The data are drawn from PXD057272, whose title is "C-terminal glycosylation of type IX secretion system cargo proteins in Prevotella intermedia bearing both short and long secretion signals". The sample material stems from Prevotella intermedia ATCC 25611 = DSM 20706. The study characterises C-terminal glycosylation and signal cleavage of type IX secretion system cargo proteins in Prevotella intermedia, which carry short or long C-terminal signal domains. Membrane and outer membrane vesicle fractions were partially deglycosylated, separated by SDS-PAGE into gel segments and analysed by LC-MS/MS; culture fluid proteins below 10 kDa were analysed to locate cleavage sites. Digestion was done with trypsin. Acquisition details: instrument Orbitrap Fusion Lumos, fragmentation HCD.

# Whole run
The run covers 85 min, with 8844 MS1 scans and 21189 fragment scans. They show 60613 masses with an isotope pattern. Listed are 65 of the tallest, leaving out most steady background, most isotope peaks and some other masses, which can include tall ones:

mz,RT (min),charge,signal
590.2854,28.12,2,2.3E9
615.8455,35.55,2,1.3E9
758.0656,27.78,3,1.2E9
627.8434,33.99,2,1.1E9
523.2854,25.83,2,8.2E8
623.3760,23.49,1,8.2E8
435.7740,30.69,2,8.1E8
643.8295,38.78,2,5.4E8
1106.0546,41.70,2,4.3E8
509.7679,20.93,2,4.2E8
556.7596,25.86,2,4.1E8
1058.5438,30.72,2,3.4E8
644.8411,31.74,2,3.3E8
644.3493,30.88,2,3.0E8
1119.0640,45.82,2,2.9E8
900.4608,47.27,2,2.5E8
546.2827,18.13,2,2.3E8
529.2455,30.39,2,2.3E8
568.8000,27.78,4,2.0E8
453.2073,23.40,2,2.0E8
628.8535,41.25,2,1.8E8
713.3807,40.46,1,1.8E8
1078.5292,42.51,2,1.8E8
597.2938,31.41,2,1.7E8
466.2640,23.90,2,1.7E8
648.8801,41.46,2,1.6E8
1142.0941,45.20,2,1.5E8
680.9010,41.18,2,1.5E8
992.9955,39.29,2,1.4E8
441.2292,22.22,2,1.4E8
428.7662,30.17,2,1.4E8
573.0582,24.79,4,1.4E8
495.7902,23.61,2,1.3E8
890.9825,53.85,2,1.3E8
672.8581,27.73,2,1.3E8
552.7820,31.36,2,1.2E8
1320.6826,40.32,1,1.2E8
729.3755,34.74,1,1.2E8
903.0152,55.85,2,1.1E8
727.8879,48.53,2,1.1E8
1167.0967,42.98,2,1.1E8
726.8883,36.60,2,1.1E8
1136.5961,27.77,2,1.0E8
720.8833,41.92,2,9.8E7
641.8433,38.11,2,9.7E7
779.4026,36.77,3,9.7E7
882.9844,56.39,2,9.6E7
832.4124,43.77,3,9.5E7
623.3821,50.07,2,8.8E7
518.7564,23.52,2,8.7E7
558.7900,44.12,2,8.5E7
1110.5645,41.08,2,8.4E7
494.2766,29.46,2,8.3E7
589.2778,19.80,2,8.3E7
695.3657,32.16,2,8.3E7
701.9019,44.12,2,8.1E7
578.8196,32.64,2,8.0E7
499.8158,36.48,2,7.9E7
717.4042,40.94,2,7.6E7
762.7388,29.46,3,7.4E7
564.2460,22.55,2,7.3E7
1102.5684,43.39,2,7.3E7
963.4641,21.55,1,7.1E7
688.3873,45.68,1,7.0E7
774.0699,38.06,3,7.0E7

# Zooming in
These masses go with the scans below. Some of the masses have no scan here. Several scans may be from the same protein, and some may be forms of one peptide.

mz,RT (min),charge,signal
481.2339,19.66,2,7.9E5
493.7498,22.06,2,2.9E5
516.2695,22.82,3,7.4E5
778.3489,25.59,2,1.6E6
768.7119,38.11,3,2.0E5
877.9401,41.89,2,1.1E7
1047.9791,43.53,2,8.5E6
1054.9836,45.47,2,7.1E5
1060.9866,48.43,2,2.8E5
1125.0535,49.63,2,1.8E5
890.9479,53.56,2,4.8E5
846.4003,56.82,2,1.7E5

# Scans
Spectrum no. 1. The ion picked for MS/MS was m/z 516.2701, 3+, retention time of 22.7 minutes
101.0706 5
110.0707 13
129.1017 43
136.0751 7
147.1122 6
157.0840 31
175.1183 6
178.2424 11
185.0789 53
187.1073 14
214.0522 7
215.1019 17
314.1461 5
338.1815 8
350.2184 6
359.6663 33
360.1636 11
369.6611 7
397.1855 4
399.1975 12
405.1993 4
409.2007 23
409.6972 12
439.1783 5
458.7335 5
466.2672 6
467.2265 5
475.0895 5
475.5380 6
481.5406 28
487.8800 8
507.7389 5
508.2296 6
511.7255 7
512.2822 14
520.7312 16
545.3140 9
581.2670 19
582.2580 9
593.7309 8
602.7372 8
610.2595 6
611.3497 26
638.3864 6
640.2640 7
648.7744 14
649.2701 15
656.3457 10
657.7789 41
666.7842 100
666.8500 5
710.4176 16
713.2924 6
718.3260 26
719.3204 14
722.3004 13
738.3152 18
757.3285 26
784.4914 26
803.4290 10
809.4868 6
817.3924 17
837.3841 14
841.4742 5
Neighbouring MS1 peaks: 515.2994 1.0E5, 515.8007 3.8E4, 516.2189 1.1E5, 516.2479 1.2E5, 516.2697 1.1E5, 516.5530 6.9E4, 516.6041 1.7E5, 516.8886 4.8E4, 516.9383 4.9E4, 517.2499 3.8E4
Suggested sequence: AGNHETQVVVLHDK
Posterior probability: 99%
From: Uncharacterized protein (CUB97_03205, A0A2G9IE17)
Ions assigned: 101.0706 (a2), 110.0707 (imm. H), 129.1017 (y1-H2O), 147.1122 (y1), 369.6611 (b7(2+)), 399.1975 (y3), 512.2822 (y4), 582.2580 (a6), 610.2595 (b6), 611.3497 (y5), 710.4176 (y6), 738.3152 (b7), 809.4868 (y7), 837.3841 (b8)
Another precursor seems to contribute: DVVHNEYR, charge 2, m/z 516.25; its peaks: 175.1183 (y1), 215.1019 (b2), 338.1815 (y2), 467.2265 (y3), 581.2670 (y4), 718.3260 (y5), 817.3924 (y6)

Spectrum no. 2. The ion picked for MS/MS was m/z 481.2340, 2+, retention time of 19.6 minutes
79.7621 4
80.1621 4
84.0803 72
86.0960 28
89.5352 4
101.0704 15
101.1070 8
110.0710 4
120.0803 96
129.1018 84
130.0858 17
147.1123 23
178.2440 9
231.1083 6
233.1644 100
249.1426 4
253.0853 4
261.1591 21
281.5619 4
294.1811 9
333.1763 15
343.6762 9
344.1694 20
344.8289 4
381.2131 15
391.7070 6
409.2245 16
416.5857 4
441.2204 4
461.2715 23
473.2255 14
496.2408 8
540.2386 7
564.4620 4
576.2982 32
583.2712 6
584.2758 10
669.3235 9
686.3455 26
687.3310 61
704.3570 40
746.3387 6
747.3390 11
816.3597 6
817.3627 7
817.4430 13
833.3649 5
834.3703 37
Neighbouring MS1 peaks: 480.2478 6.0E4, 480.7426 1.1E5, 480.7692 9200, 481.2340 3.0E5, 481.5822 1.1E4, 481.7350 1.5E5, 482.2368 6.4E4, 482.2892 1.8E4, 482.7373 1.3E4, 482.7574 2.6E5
Suggested sequence: KSYSN(+0.98)SFK
Posterior probability: 98%
From: Outer membrane protein beta-barrel domain-containing protein (CLI71_09310, A0A246ETZ5)
Ions assigned: 84.0803 (imm. K-NH3), 101.1070 (a1), 120.0803 (imm. F), 129.1018 (y1-H2O), 130.0858 (y1-NH3), 147.1123 (y1), 294.1811 (y2), 381.2131 (y3), 496.2408 (y4), 583.2712 (y5), 746.3387 (y6), 833.3649 (y7)

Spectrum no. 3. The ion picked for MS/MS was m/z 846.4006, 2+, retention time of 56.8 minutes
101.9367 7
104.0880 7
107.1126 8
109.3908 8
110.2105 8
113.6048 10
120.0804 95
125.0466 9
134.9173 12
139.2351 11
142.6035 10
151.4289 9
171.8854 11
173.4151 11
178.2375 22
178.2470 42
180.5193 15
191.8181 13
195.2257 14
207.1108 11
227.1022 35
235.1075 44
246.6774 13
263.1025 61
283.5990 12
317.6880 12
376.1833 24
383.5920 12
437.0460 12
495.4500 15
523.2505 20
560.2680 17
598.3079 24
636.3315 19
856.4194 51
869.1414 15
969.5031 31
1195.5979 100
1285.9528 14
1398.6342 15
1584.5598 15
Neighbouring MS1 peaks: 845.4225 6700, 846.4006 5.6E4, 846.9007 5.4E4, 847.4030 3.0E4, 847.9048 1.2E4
Suggested sequence: FDFSPEIGYLFNDK
Posterior probability: 99%
From: Outer membrane protein beta-barrel domain-containing protein (CLI71_09310, A0A246ETZ5)
Ions assigned: 120.0804 (imm. F), 227.1022 (int. PE), 235.1075 (a2), 263.1025 (b2), 376.1833 (y3), 523.2505 (y4), 560.2680 (int. PEIGY), 598.3079 (y10(2+)), 636.3315 (y5), 856.4194 (y7), 969.5031 (y8), 1195.5979 (y10)

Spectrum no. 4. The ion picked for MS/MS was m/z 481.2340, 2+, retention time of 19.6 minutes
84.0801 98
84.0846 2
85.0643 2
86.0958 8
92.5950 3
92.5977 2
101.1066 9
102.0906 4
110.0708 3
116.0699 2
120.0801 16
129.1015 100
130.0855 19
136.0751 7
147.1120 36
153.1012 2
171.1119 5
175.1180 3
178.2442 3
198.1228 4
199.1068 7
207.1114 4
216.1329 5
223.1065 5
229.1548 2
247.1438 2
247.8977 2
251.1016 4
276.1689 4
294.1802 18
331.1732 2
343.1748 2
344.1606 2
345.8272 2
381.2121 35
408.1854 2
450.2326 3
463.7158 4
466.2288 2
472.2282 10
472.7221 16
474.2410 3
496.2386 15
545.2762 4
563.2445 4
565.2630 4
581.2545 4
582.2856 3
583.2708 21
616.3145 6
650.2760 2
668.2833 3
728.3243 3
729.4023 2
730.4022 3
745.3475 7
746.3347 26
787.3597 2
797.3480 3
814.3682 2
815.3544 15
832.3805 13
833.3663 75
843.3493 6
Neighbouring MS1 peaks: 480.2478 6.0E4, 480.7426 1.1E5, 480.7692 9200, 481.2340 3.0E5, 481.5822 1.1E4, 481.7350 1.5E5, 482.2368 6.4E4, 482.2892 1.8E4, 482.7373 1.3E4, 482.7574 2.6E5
Same precursor as scan 2 and at about the same time. The peaks in common include scan 2's y1, y2, y3, y4, y5, y6 and y7.
Suggested sequence: KSYSN(+0.98)SFK
Posterior probability: 99%
From: Outer membrane protein beta-barrel domain-containing protein (CLI71_09310, A0A246ETZ5)
Ions assigned: 84.0801 (imm. K-NH3), 101.1066 (a1), 120.0801 (imm. F), 129.1015 (y1-H2O), 130.0855 (y1-NH3), 136.0751 (imm. Y), 147.1120 (y1), 198.1228 (b2-H2O), 199.1068 (b2-NH3), 216.1329 (b2), 223.1065 (int. SY-CO), 251.1016 (int. SY), 276.1689 (y2-H2O), 294.1802 (y2), 381.2121 (y3), 408.1854 (b7(2+)), 466.2288 (b4), 472.2282 (precursor-H2O(2+)), 472.7221 (precursor-NH3(2+)), 496.2386 (y4), 563.2445 (b5-H2O), 565.2630 (y5-H2O), 581.2545 (b5), 583.2708 (y5), 650.2760 (b6-H2O), 668.2833 (b6), 728.3243 (y6-H2O), 746.3347 (y6), 787.3597 (a7), 797.3480 (b7-H2O), 815.3544 (b7), 833.3663 (y7)

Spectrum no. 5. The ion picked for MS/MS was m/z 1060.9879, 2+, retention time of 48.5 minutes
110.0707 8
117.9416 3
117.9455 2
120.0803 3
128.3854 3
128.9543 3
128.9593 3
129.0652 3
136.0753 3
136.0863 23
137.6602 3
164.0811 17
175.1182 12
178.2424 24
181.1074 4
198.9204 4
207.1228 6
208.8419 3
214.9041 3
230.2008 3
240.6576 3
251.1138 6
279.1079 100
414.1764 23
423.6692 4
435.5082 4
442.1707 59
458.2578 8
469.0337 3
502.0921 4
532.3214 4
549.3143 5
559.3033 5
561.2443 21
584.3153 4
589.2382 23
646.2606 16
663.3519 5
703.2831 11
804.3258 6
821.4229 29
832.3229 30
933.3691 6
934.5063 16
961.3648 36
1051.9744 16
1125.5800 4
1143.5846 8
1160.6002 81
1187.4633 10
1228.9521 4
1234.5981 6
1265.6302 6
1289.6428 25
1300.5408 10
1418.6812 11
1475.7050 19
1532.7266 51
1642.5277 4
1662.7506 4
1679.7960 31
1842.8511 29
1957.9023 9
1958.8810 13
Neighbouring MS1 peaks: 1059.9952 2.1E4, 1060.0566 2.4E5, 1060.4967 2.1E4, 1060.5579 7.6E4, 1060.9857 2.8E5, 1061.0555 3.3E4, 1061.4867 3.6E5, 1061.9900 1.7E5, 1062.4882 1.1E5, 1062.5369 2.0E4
Suggested sequence: (+26.02)-HDYFGGEEPEIGTNGFGLR
Posterior probability: 90%
From: Outer membrane protein beta-barrel domain-containing protein (CLI71_09310, A0A246ETZ5)
Ions assigned: 110.0707 (imm. H), 120.0803 (imm. F), 136.0753 (imm. Y), 136.0863 (a1), 164.0811 (b1), 175.1182 (y1), 251.1138 (a2), 279.1079 (b2), 414.1764 (a3), 442.1707 (b3), 549.3143 (y5), 561.2443 (a4), 589.2382 (b4), 646.2606 (b5), 663.3519 (y6), 703.2831 (b6), 804.3258 (a7), 821.4229 (y8), 832.3229 (b7), 933.3691 (a8), 934.5063 (y9), 961.3648 (b8), 1051.9744 (precursor-H2O(2+)), 1143.5846 (y11-NH3), 1160.6002 (y11), 1187.4633 (b10), 1289.6428 (y12), 1300.5408 (b11), 1418.6812 (y13), 1475.7050 (y14), 1532.7266 (y15), 1679.7960 (y16), 1842.8511 (y17)

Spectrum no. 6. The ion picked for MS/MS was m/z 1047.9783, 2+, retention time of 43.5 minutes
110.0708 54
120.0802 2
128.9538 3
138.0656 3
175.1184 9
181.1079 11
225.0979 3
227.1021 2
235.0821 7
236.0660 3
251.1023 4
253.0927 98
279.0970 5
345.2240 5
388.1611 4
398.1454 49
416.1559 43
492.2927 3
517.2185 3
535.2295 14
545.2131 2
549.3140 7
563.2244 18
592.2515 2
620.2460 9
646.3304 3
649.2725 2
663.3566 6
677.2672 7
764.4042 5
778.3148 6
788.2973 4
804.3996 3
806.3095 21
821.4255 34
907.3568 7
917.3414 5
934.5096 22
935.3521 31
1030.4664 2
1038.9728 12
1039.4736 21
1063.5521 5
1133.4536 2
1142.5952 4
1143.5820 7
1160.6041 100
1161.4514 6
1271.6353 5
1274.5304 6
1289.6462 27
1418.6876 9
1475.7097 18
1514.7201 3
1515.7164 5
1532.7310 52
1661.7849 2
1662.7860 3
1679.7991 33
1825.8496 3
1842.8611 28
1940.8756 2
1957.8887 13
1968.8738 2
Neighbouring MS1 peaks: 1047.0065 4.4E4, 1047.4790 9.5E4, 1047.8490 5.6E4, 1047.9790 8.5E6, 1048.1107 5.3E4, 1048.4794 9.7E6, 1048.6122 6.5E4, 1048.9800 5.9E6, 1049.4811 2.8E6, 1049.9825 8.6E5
Relative to scan 5, the neutral mass is about 26.02 Da lighter. Shared peaks include that scan's y9, y11, y12, y13, y14, y15, y16 and y17. Shifted by that mass: that scan's b2 to 253.0927, b3 to 416.1559, b4 to 563.2244, b5 to 620.2460, b6 to 677.2672.
Suggested sequence: HDYFGGEEPEIGTNGFGLR
Posterior probability: 99%
From: Outer membrane protein beta-barrel domain-containing protein (CLI71_09310, A0A246ETZ5)
Ions assigned: 110.0708 (imm. H), 120.0802 (imm. F), 175.1184 (y1), 225.0979 (a2), 227.1021 (int. EP), 235.0821 (b2-H2O), 251.1023 (int. DY-CO), 253.0927 (b2), 279.0970 (int. DY), 345.2240 (y3), 388.1611 (a3), 398.1454 (b3-H2O), 416.1559 (b3), 492.2927 (y4), 535.2295 (a4), 545.2131 (b4-H2O), 549.3140 (y5), 563.2244 (b4), 592.2515 (a5), 620.2460 (b5), 646.3304 (y6-NH3), 649.2725 (a6), 663.3566 (y6), 677.2672 (b6), 764.4042 (y7), 778.3148 (a7), 788.2973 (b7-H2O), 804.3996 (y8-NH3), 806.3095 (b7), 821.4255 (y8), 907.3568 (a8), 917.3414 (b8-H2O), 934.5096 (y9), 935.3521 (b8), 1038.9728 (precursor-H2O(2+)), 1039.4736 (precursor-NH3(2+)), 1063.5521 (y10), 1133.4536 (a10), 1142.5952 (y11-H2O), 1143.5820 (y11-NH3), 1160.6041 (y11), 1161.4514 (b10), 1271.6353 (y12-H2O), 1274.5304 (b11), 1289.6462 (y12), 1418.6876 (y13), 1475.7097 (y14), 1514.7201 (y15-H2O), 1515.7164 (y15-NH3), 1532.7310 (y15), 1661.7849 (y16-H2O), 1662.7860 (y16-NH3), 1679.7991 (y16), 1825.8496 (y17-NH3), 1842.8611 (y17), 1940.8756 (y18-NH3), 1957.8887 (y18)

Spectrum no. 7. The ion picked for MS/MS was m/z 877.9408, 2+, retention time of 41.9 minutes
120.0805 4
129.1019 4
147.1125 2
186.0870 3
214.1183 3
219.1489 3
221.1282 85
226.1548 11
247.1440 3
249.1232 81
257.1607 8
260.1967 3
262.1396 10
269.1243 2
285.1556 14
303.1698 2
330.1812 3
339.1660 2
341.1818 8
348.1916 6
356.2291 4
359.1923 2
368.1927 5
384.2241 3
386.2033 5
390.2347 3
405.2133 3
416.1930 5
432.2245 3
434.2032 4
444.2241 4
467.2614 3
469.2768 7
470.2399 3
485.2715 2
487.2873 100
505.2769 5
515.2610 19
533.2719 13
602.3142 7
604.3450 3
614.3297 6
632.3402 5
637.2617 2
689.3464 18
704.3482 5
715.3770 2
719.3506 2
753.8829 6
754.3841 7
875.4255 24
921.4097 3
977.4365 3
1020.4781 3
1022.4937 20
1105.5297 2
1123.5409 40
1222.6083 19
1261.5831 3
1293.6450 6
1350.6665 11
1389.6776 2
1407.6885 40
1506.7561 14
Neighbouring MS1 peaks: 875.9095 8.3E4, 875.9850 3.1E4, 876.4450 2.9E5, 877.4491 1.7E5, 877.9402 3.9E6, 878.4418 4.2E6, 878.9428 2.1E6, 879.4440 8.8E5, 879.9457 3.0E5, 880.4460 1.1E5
Suggested sequence: TFVGGAVTFWSDPKDK
Posterior probability: 99%
From: Outer membrane protein beta-barrel domain-containing protein (CLI71_09310, A0A246ETZ5)
Ions assigned: 120.0805 (imm. F), 129.1019 (y1-H2O), 147.1125 (y1), 186.0870 (int. GGA), 214.1183 (int. VGG), 219.1489 (int. FV-CO), 221.1282 (a2), 226.1548 (int. PK), 247.1440 (int. FV), 249.1232 (b2), 262.1396 (y2), 285.1556 (int. VGGA), 330.1812 (b3-H2O), 341.1818 (int. DPK), 348.1916 (b3), 390.2347 (y3), 405.2133 (b4), 444.2241 (b5-H2O), 469.2768 (y4-H2O), 487.2873 (y4), 505.2769 (a6), 515.2610 (b6-H2O), 533.2719 (b6), 602.3142 (y5), 604.3450 (a7), 614.3297 (b7-H2O), 632.3402 (b7), 689.3464 (y6), 704.3482 (y13(2+)), 715.3770 (b8-H2O), 753.8829 (y14(2+)), 754.3841 (y14(2+) M+1), 875.4255 (y7), 1022.4937 (y8), 1105.5297 (y9-H2O), 1123.5409 (y9), 1222.6083 (y10), 1293.6450 (y11), 1350.6665 (y12), 1389.6776 (y13-H2O), 1407.6885 (y13), 1506.7561 (y14)

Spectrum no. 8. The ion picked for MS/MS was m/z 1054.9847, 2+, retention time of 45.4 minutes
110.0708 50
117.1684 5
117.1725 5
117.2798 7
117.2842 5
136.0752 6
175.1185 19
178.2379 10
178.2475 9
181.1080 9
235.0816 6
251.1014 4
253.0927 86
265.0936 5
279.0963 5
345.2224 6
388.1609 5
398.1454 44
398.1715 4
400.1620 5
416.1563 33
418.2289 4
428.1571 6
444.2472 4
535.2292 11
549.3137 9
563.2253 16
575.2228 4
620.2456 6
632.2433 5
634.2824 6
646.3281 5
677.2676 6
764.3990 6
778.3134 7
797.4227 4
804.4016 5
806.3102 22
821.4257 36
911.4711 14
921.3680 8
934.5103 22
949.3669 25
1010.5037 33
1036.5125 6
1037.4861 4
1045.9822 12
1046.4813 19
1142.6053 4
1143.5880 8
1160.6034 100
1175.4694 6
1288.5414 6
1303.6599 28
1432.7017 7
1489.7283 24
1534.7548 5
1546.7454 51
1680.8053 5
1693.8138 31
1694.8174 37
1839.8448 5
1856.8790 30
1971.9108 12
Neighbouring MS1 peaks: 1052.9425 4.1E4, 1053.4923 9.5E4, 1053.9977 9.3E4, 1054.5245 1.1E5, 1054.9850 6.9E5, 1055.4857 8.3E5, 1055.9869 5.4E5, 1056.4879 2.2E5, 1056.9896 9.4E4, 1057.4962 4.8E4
Relative to scan 6, this peptide measures about 14.01 Da heavier. Recurring here: that scan's b7, y1, y3, y5, y7, y8, y9 and y11. Shifted by that mass: that scan's b8 to 949.3669, b10 to 1175.4694, b11 to 1288.5414, y12 to 1303.6599, y13 to 1432.7017.
Suggested sequence: HDYFGGEE(+14.02)PEIGTNGFGLR
Posterior probability: 90%
From: Outer membrane protein beta-barrel domain-containing protein (CLI71_09310, A0A246ETZ5)
Ions assigned: 110.0708 (imm. H), 136.0752 (imm. Y), 175.1185 (y1), 235.0816 (b2-H2O), 251.1014 (int. DY-CO), 253.0927 (b2), 279.0963 (int. DY), 345.2224 (y3), 388.1609 (a3), 398.1454 (b3-H2O), 416.1563 (b3), 535.2292 (a4), 549.3137 (y5), 563.2253 (b4), 620.2456 (b5), 646.3281 (y6-NH3), 677.2676 (b6), 764.3990 (y7), 778.3134 (a7), 804.4016 (y8-NH3), 806.3102 (b7), 821.4257 (y8), 921.3680 (a8), 934.5103 (y9), 949.3669 (b8), 1045.9822 (precursor-H2O(2+)), 1046.4813 (precursor-NH3(2+)), 1143.5880 (y11-NH3), 1160.6034 (y11), 1175.4694 (b10), 1288.5414 (b11), 1303.6599 (y12), 1432.7017 (y13), 1489.7283 (y14), 1546.7454 (y15), 1693.8138 (y16), 1694.8174 (y16 M+1), 1839.8448 (y17-NH3), 1856.8790 (y17), 1971.9108 (y18)

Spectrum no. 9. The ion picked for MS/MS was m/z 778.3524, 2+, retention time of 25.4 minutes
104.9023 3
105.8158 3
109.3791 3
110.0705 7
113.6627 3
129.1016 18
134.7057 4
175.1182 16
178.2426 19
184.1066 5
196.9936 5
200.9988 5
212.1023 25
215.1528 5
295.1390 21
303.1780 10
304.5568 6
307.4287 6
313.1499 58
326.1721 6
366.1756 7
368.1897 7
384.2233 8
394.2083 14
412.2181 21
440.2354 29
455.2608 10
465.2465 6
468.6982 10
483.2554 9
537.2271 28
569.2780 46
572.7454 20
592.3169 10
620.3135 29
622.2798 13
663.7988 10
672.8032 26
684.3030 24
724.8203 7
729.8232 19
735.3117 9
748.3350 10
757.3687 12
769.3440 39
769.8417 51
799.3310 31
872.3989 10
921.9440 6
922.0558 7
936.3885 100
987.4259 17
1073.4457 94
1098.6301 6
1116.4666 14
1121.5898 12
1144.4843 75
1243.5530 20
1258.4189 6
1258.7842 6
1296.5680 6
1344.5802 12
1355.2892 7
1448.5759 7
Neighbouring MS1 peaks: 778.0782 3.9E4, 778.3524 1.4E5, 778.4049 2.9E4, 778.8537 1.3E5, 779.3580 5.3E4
Suggested sequence: PNTVAHHDDEHGAR
Posterior probability: 99%
From: Outer membrane protein beta-barrel domain-containing protein (CLI71_09310, A0A246ETZ5)
Ions assigned: 110.0705 (imm. H), 175.1182 (y1), 184.1066 (a2), 212.1023 (b2), 295.1390 (b3-H2O), 303.1780 (y3), 313.1499 (b3), 384.2233 (a4), 394.2083 (b4-H2O), 412.2181 (b4), 440.2354 (y4), 455.2608 (a5), 465.2465 (b5-H2O), 468.6982 (y8(2+)), 483.2554 (b5), 537.2271 (y9(2+)), 569.2780 (y5), 572.7454 (y10(2+)), 592.3169 (a6), 620.3135 (b6), 622.2798 (y11(2+)), 663.7988 (y12-H2O(2+)), 672.8032 (y12(2+)), 684.3030 (y6), 729.8232 (y13(2+)), 757.3687 (b7), 769.3440 (precursor-H2O(2+)), 769.8417 (precursor-NH3(2+)), 799.3310 (y7), 872.3989 (b8), 936.3885 (y8), 987.4259 (b9), 1073.4457 (y9), 1116.4666 (b10), 1144.4843 (y10), 1243.5530 (y11)

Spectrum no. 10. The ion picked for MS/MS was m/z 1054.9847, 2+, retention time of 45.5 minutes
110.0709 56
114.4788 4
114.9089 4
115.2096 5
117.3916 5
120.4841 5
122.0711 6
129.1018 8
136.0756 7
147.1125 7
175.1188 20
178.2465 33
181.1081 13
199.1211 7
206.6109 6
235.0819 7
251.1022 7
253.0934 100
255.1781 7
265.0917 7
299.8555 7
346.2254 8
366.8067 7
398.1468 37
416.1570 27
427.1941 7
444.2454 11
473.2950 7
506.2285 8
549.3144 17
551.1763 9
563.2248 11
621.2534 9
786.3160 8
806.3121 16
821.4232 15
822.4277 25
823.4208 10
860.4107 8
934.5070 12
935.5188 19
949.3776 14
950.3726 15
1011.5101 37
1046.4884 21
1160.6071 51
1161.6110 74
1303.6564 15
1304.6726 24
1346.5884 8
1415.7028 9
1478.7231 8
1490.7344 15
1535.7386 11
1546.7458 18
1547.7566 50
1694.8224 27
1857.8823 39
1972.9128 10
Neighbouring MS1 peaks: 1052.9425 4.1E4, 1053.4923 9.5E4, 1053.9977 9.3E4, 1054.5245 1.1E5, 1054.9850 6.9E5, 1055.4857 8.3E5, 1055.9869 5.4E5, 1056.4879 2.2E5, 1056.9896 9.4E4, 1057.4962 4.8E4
The same precursor as scan 8 and at about the same time. The peaks in common include that scan's b8, y1, y5, y8, y9, y11, y12 and y15.
Suggested sequence: HDYFGGEE(+14.02)PEIGTNGFGLR
Posterior probability: 90%
From: Outer membrane protein beta-barrel domain-containing protein (CLI71_09310, A0A246ETZ5)
Ions assigned: 110.0709 (imm. H), 136.0756 (imm. Y), 175.1188 (y1), 235.0819 (b2-H2O), 253.0934 (b2), 398.1468 (b3-H2O), 416.1570 (b3), 549.3144 (y5), 563.2248 (b4), 806.3121 (b7), 821.4232 (y8), 934.5070 (y9), 949.3776 (b8), 950.3726 (b8 M+1), 1160.6071 (y11), 1303.6564 (y12), 1546.7458 (y15)

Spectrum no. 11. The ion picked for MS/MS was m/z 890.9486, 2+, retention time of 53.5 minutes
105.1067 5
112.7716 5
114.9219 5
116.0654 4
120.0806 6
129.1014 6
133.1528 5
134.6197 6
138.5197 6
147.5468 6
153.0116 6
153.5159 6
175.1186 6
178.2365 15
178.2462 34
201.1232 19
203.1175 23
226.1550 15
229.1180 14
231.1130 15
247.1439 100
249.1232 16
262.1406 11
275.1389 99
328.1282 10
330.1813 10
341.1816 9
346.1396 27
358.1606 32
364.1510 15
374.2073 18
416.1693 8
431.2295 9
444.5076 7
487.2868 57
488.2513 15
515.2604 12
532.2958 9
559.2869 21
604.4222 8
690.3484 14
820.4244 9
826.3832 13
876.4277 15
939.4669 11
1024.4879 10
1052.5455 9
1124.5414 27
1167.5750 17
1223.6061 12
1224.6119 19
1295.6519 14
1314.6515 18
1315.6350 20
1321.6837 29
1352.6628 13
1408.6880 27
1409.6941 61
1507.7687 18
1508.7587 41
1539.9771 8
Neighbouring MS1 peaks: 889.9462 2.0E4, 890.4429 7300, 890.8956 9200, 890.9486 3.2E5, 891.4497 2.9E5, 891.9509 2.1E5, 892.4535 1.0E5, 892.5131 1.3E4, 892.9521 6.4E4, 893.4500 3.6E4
Suggested sequence: (+26.02)-TFVGGAVTFWSDPKDK
Posterior probability: 35%
From: Outer membrane protein beta-barrel domain-containing protein (CLI71_09310, A0A246ETZ5), if the peptide is right
Ions assigned: 120.0806 (imm. F), 129.1014 (y1-H2O), 247.1439 (a2), 262.1406 (y2), 275.1389 (b2), 341.1816 (int. DPK), 374.2073 (b3), 431.2295 (b4), 487.2868 (y4), 488.2513 (b5), 559.2869 (b6)

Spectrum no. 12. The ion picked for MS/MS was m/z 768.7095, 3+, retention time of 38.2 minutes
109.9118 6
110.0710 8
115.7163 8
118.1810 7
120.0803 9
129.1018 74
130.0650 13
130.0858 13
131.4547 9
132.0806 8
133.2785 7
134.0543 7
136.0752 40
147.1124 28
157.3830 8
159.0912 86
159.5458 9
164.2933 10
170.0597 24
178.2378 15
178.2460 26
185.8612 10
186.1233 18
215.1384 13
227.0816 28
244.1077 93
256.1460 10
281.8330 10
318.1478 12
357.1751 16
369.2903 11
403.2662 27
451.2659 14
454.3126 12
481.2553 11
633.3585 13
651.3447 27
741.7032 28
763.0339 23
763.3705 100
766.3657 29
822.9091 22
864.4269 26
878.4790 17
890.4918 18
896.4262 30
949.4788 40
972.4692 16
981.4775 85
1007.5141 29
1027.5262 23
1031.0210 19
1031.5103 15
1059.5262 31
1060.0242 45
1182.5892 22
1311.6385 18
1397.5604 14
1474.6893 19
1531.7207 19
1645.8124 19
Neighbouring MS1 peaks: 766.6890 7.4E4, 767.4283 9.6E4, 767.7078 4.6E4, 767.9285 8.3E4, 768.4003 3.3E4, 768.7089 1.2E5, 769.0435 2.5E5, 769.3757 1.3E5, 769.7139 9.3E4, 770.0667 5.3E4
Suggested sequence: WGVGLM(+15.99)LGYEYEKETEAGKK
Posterior probability: 99%
From: Outer membrane protein beta-barrel domain-containing protein (CLI71_09310, A0A246ETZ5)
Ions assigned: 129.1018 (y1-H2O), 130.0858 (y1-NH3), 136.0752 (imm. Y), 147.1124 (y1), 159.0912 (imm. W), 186.1233 (int. GK), 244.1077 (b2), 318.1478 (int. GLM(+15.99)), 403.2662 (y4), 633.3585 (y6), 763.0339 (precursor-NH3(3+)), 766.3657 (y13(2+)), 822.9091 (y14(2+)), 864.4269 (y15-CH4SO(2+)), 890.4918 (y8), 896.4262 (y15(2+)), 949.4788 (y17-CH4SO(2+)), 972.4692 (y17-H2O(2+)), 981.4775 (y17(2+)), 1027.5262 (y19-CH4SO(2+)), 1031.0210 (y18(2+)), 1059.5262 (y19(2+)), 1060.0242 (y19(2+) M+1), 1182.5892 (y10), 1311.6385 (y11), 1474.6893 (y12), 1531.7207 (y13)

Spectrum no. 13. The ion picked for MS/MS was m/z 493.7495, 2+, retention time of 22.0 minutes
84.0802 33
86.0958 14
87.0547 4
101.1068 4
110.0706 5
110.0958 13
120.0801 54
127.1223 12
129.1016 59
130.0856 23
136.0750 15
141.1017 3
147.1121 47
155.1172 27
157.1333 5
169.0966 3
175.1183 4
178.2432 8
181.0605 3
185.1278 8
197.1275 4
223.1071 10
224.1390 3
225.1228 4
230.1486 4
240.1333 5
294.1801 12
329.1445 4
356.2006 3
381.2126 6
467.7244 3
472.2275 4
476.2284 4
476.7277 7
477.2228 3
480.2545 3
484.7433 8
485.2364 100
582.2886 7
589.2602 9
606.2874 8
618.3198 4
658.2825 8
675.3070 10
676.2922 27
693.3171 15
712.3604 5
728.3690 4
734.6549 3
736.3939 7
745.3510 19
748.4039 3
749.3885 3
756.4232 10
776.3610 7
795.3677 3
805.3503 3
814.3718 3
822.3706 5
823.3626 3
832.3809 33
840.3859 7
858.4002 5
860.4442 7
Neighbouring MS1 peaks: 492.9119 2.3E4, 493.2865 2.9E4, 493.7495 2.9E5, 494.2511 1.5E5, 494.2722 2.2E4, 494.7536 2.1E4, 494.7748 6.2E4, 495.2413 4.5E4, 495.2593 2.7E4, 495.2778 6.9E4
Compared with scan 2, the neutral mass is about 25.03 Da heavier. The peaks in common include scan 2's y1, y2 and y3.
Suggested sequence: (+26.02)-KSYSNSFK
Posterior probability: 90%
From: Outer membrane protein beta-barrel domain-containing protein (CLI71_09310, A0A246ETZ5)
Ions assigned: 84.0802 (imm. K-NH3), 87.0547 (imm. N), 101.1068 (imm. K), 120.0801 (imm. F), 127.1223 (a1), 129.1016 (y1-H2O), 130.0856 (y1-NH3), 136.0750 (imm. Y), 147.1121 (y1), 155.1172 (b1), 224.1390 (b2-H2O), 225.1228 (b2-NH3), 294.1801 (y2), 381.2126 (y3), 484.7433 (precursor-H2O(2+)), 485.2364 (precursor-NH3(2+)), 582.2886 (y5), 589.2602 (b5-NH3), 606.2874 (b5), 675.3070 (b6-H2O), 676.2922 (b6-NH3), 693.3171 (b6), 745.3510 (y6), 814.3718 (y7-H2O), 822.3706 (b7-H2O), 823.3626 (b7-NH3), 832.3809 (y7), 840.3859 (b7)

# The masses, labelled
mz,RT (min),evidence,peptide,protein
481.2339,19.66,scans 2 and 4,KSYSN(+0.98)SFK,Outer membrane protein beta-barrel domain-containing protein (A0A246ETZ5)
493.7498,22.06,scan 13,(+26.02)-KSYSNSFK,Outer membrane protein beta-barrel domain-containing protein (A0A246ETZ5)
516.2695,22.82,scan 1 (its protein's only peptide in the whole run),AGNHETQVVVLHDK,Uncharacterized protein (A0A2G9IE17) (rests on one peptide)
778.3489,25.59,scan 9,PNTVAHHDDEHGAR,Outer membrane protein beta-barrel domain-containing protein (A0A246ETZ5)
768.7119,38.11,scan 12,WGVGLM(+15.99)LGYEYEKETEAGKK,Outer membrane protein beta-barrel domain-containing protein (A0A246ETZ5)
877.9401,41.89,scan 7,TFVGGAVTFWSDPKDK,Outer membrane protein beta-barrel domain-containing protein (A0A246ETZ5)
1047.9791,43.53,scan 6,HDYFGGEEPEIGTNGFGLR,Outer membrane protein beta-barrel domain-containing protein (A0A246ETZ5)
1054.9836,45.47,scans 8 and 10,HDYFGGEE(+14.02)PEIGTNGFGLR,Outer membrane protein beta-barrel domain-containing protein (A0A246ETZ5)
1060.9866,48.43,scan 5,(+26.02)-HDYFGGEEPEIGTNGFGLR,Outer membrane protein beta-barrel domain-containing protein (A0A246ETZ5)
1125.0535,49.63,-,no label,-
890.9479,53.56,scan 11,(+26.02)-TFVGGAVTFWSDPKDK (only a guess),"Outer membrane protein beta-barrel domain-containing protein (A0A246ETZ5), if the peptide is right"
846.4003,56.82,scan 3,FDFSPEIGYLFNDK,Outer membrane protein beta-barrel domain-containing protein (A0A246ETZ5)

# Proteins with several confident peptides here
- Scans 2, 3, 4, 5, 6, 7, 8, 9, 10, 12 and 13: 6 peptides of Outer membrane protein beta-barrel domain-containing protein (CLI71_09310, A0A246ETZ5). These scans cover residues 24-53, 57-97 and 168-186 of its 200 residues. Scan 11 may belong here too.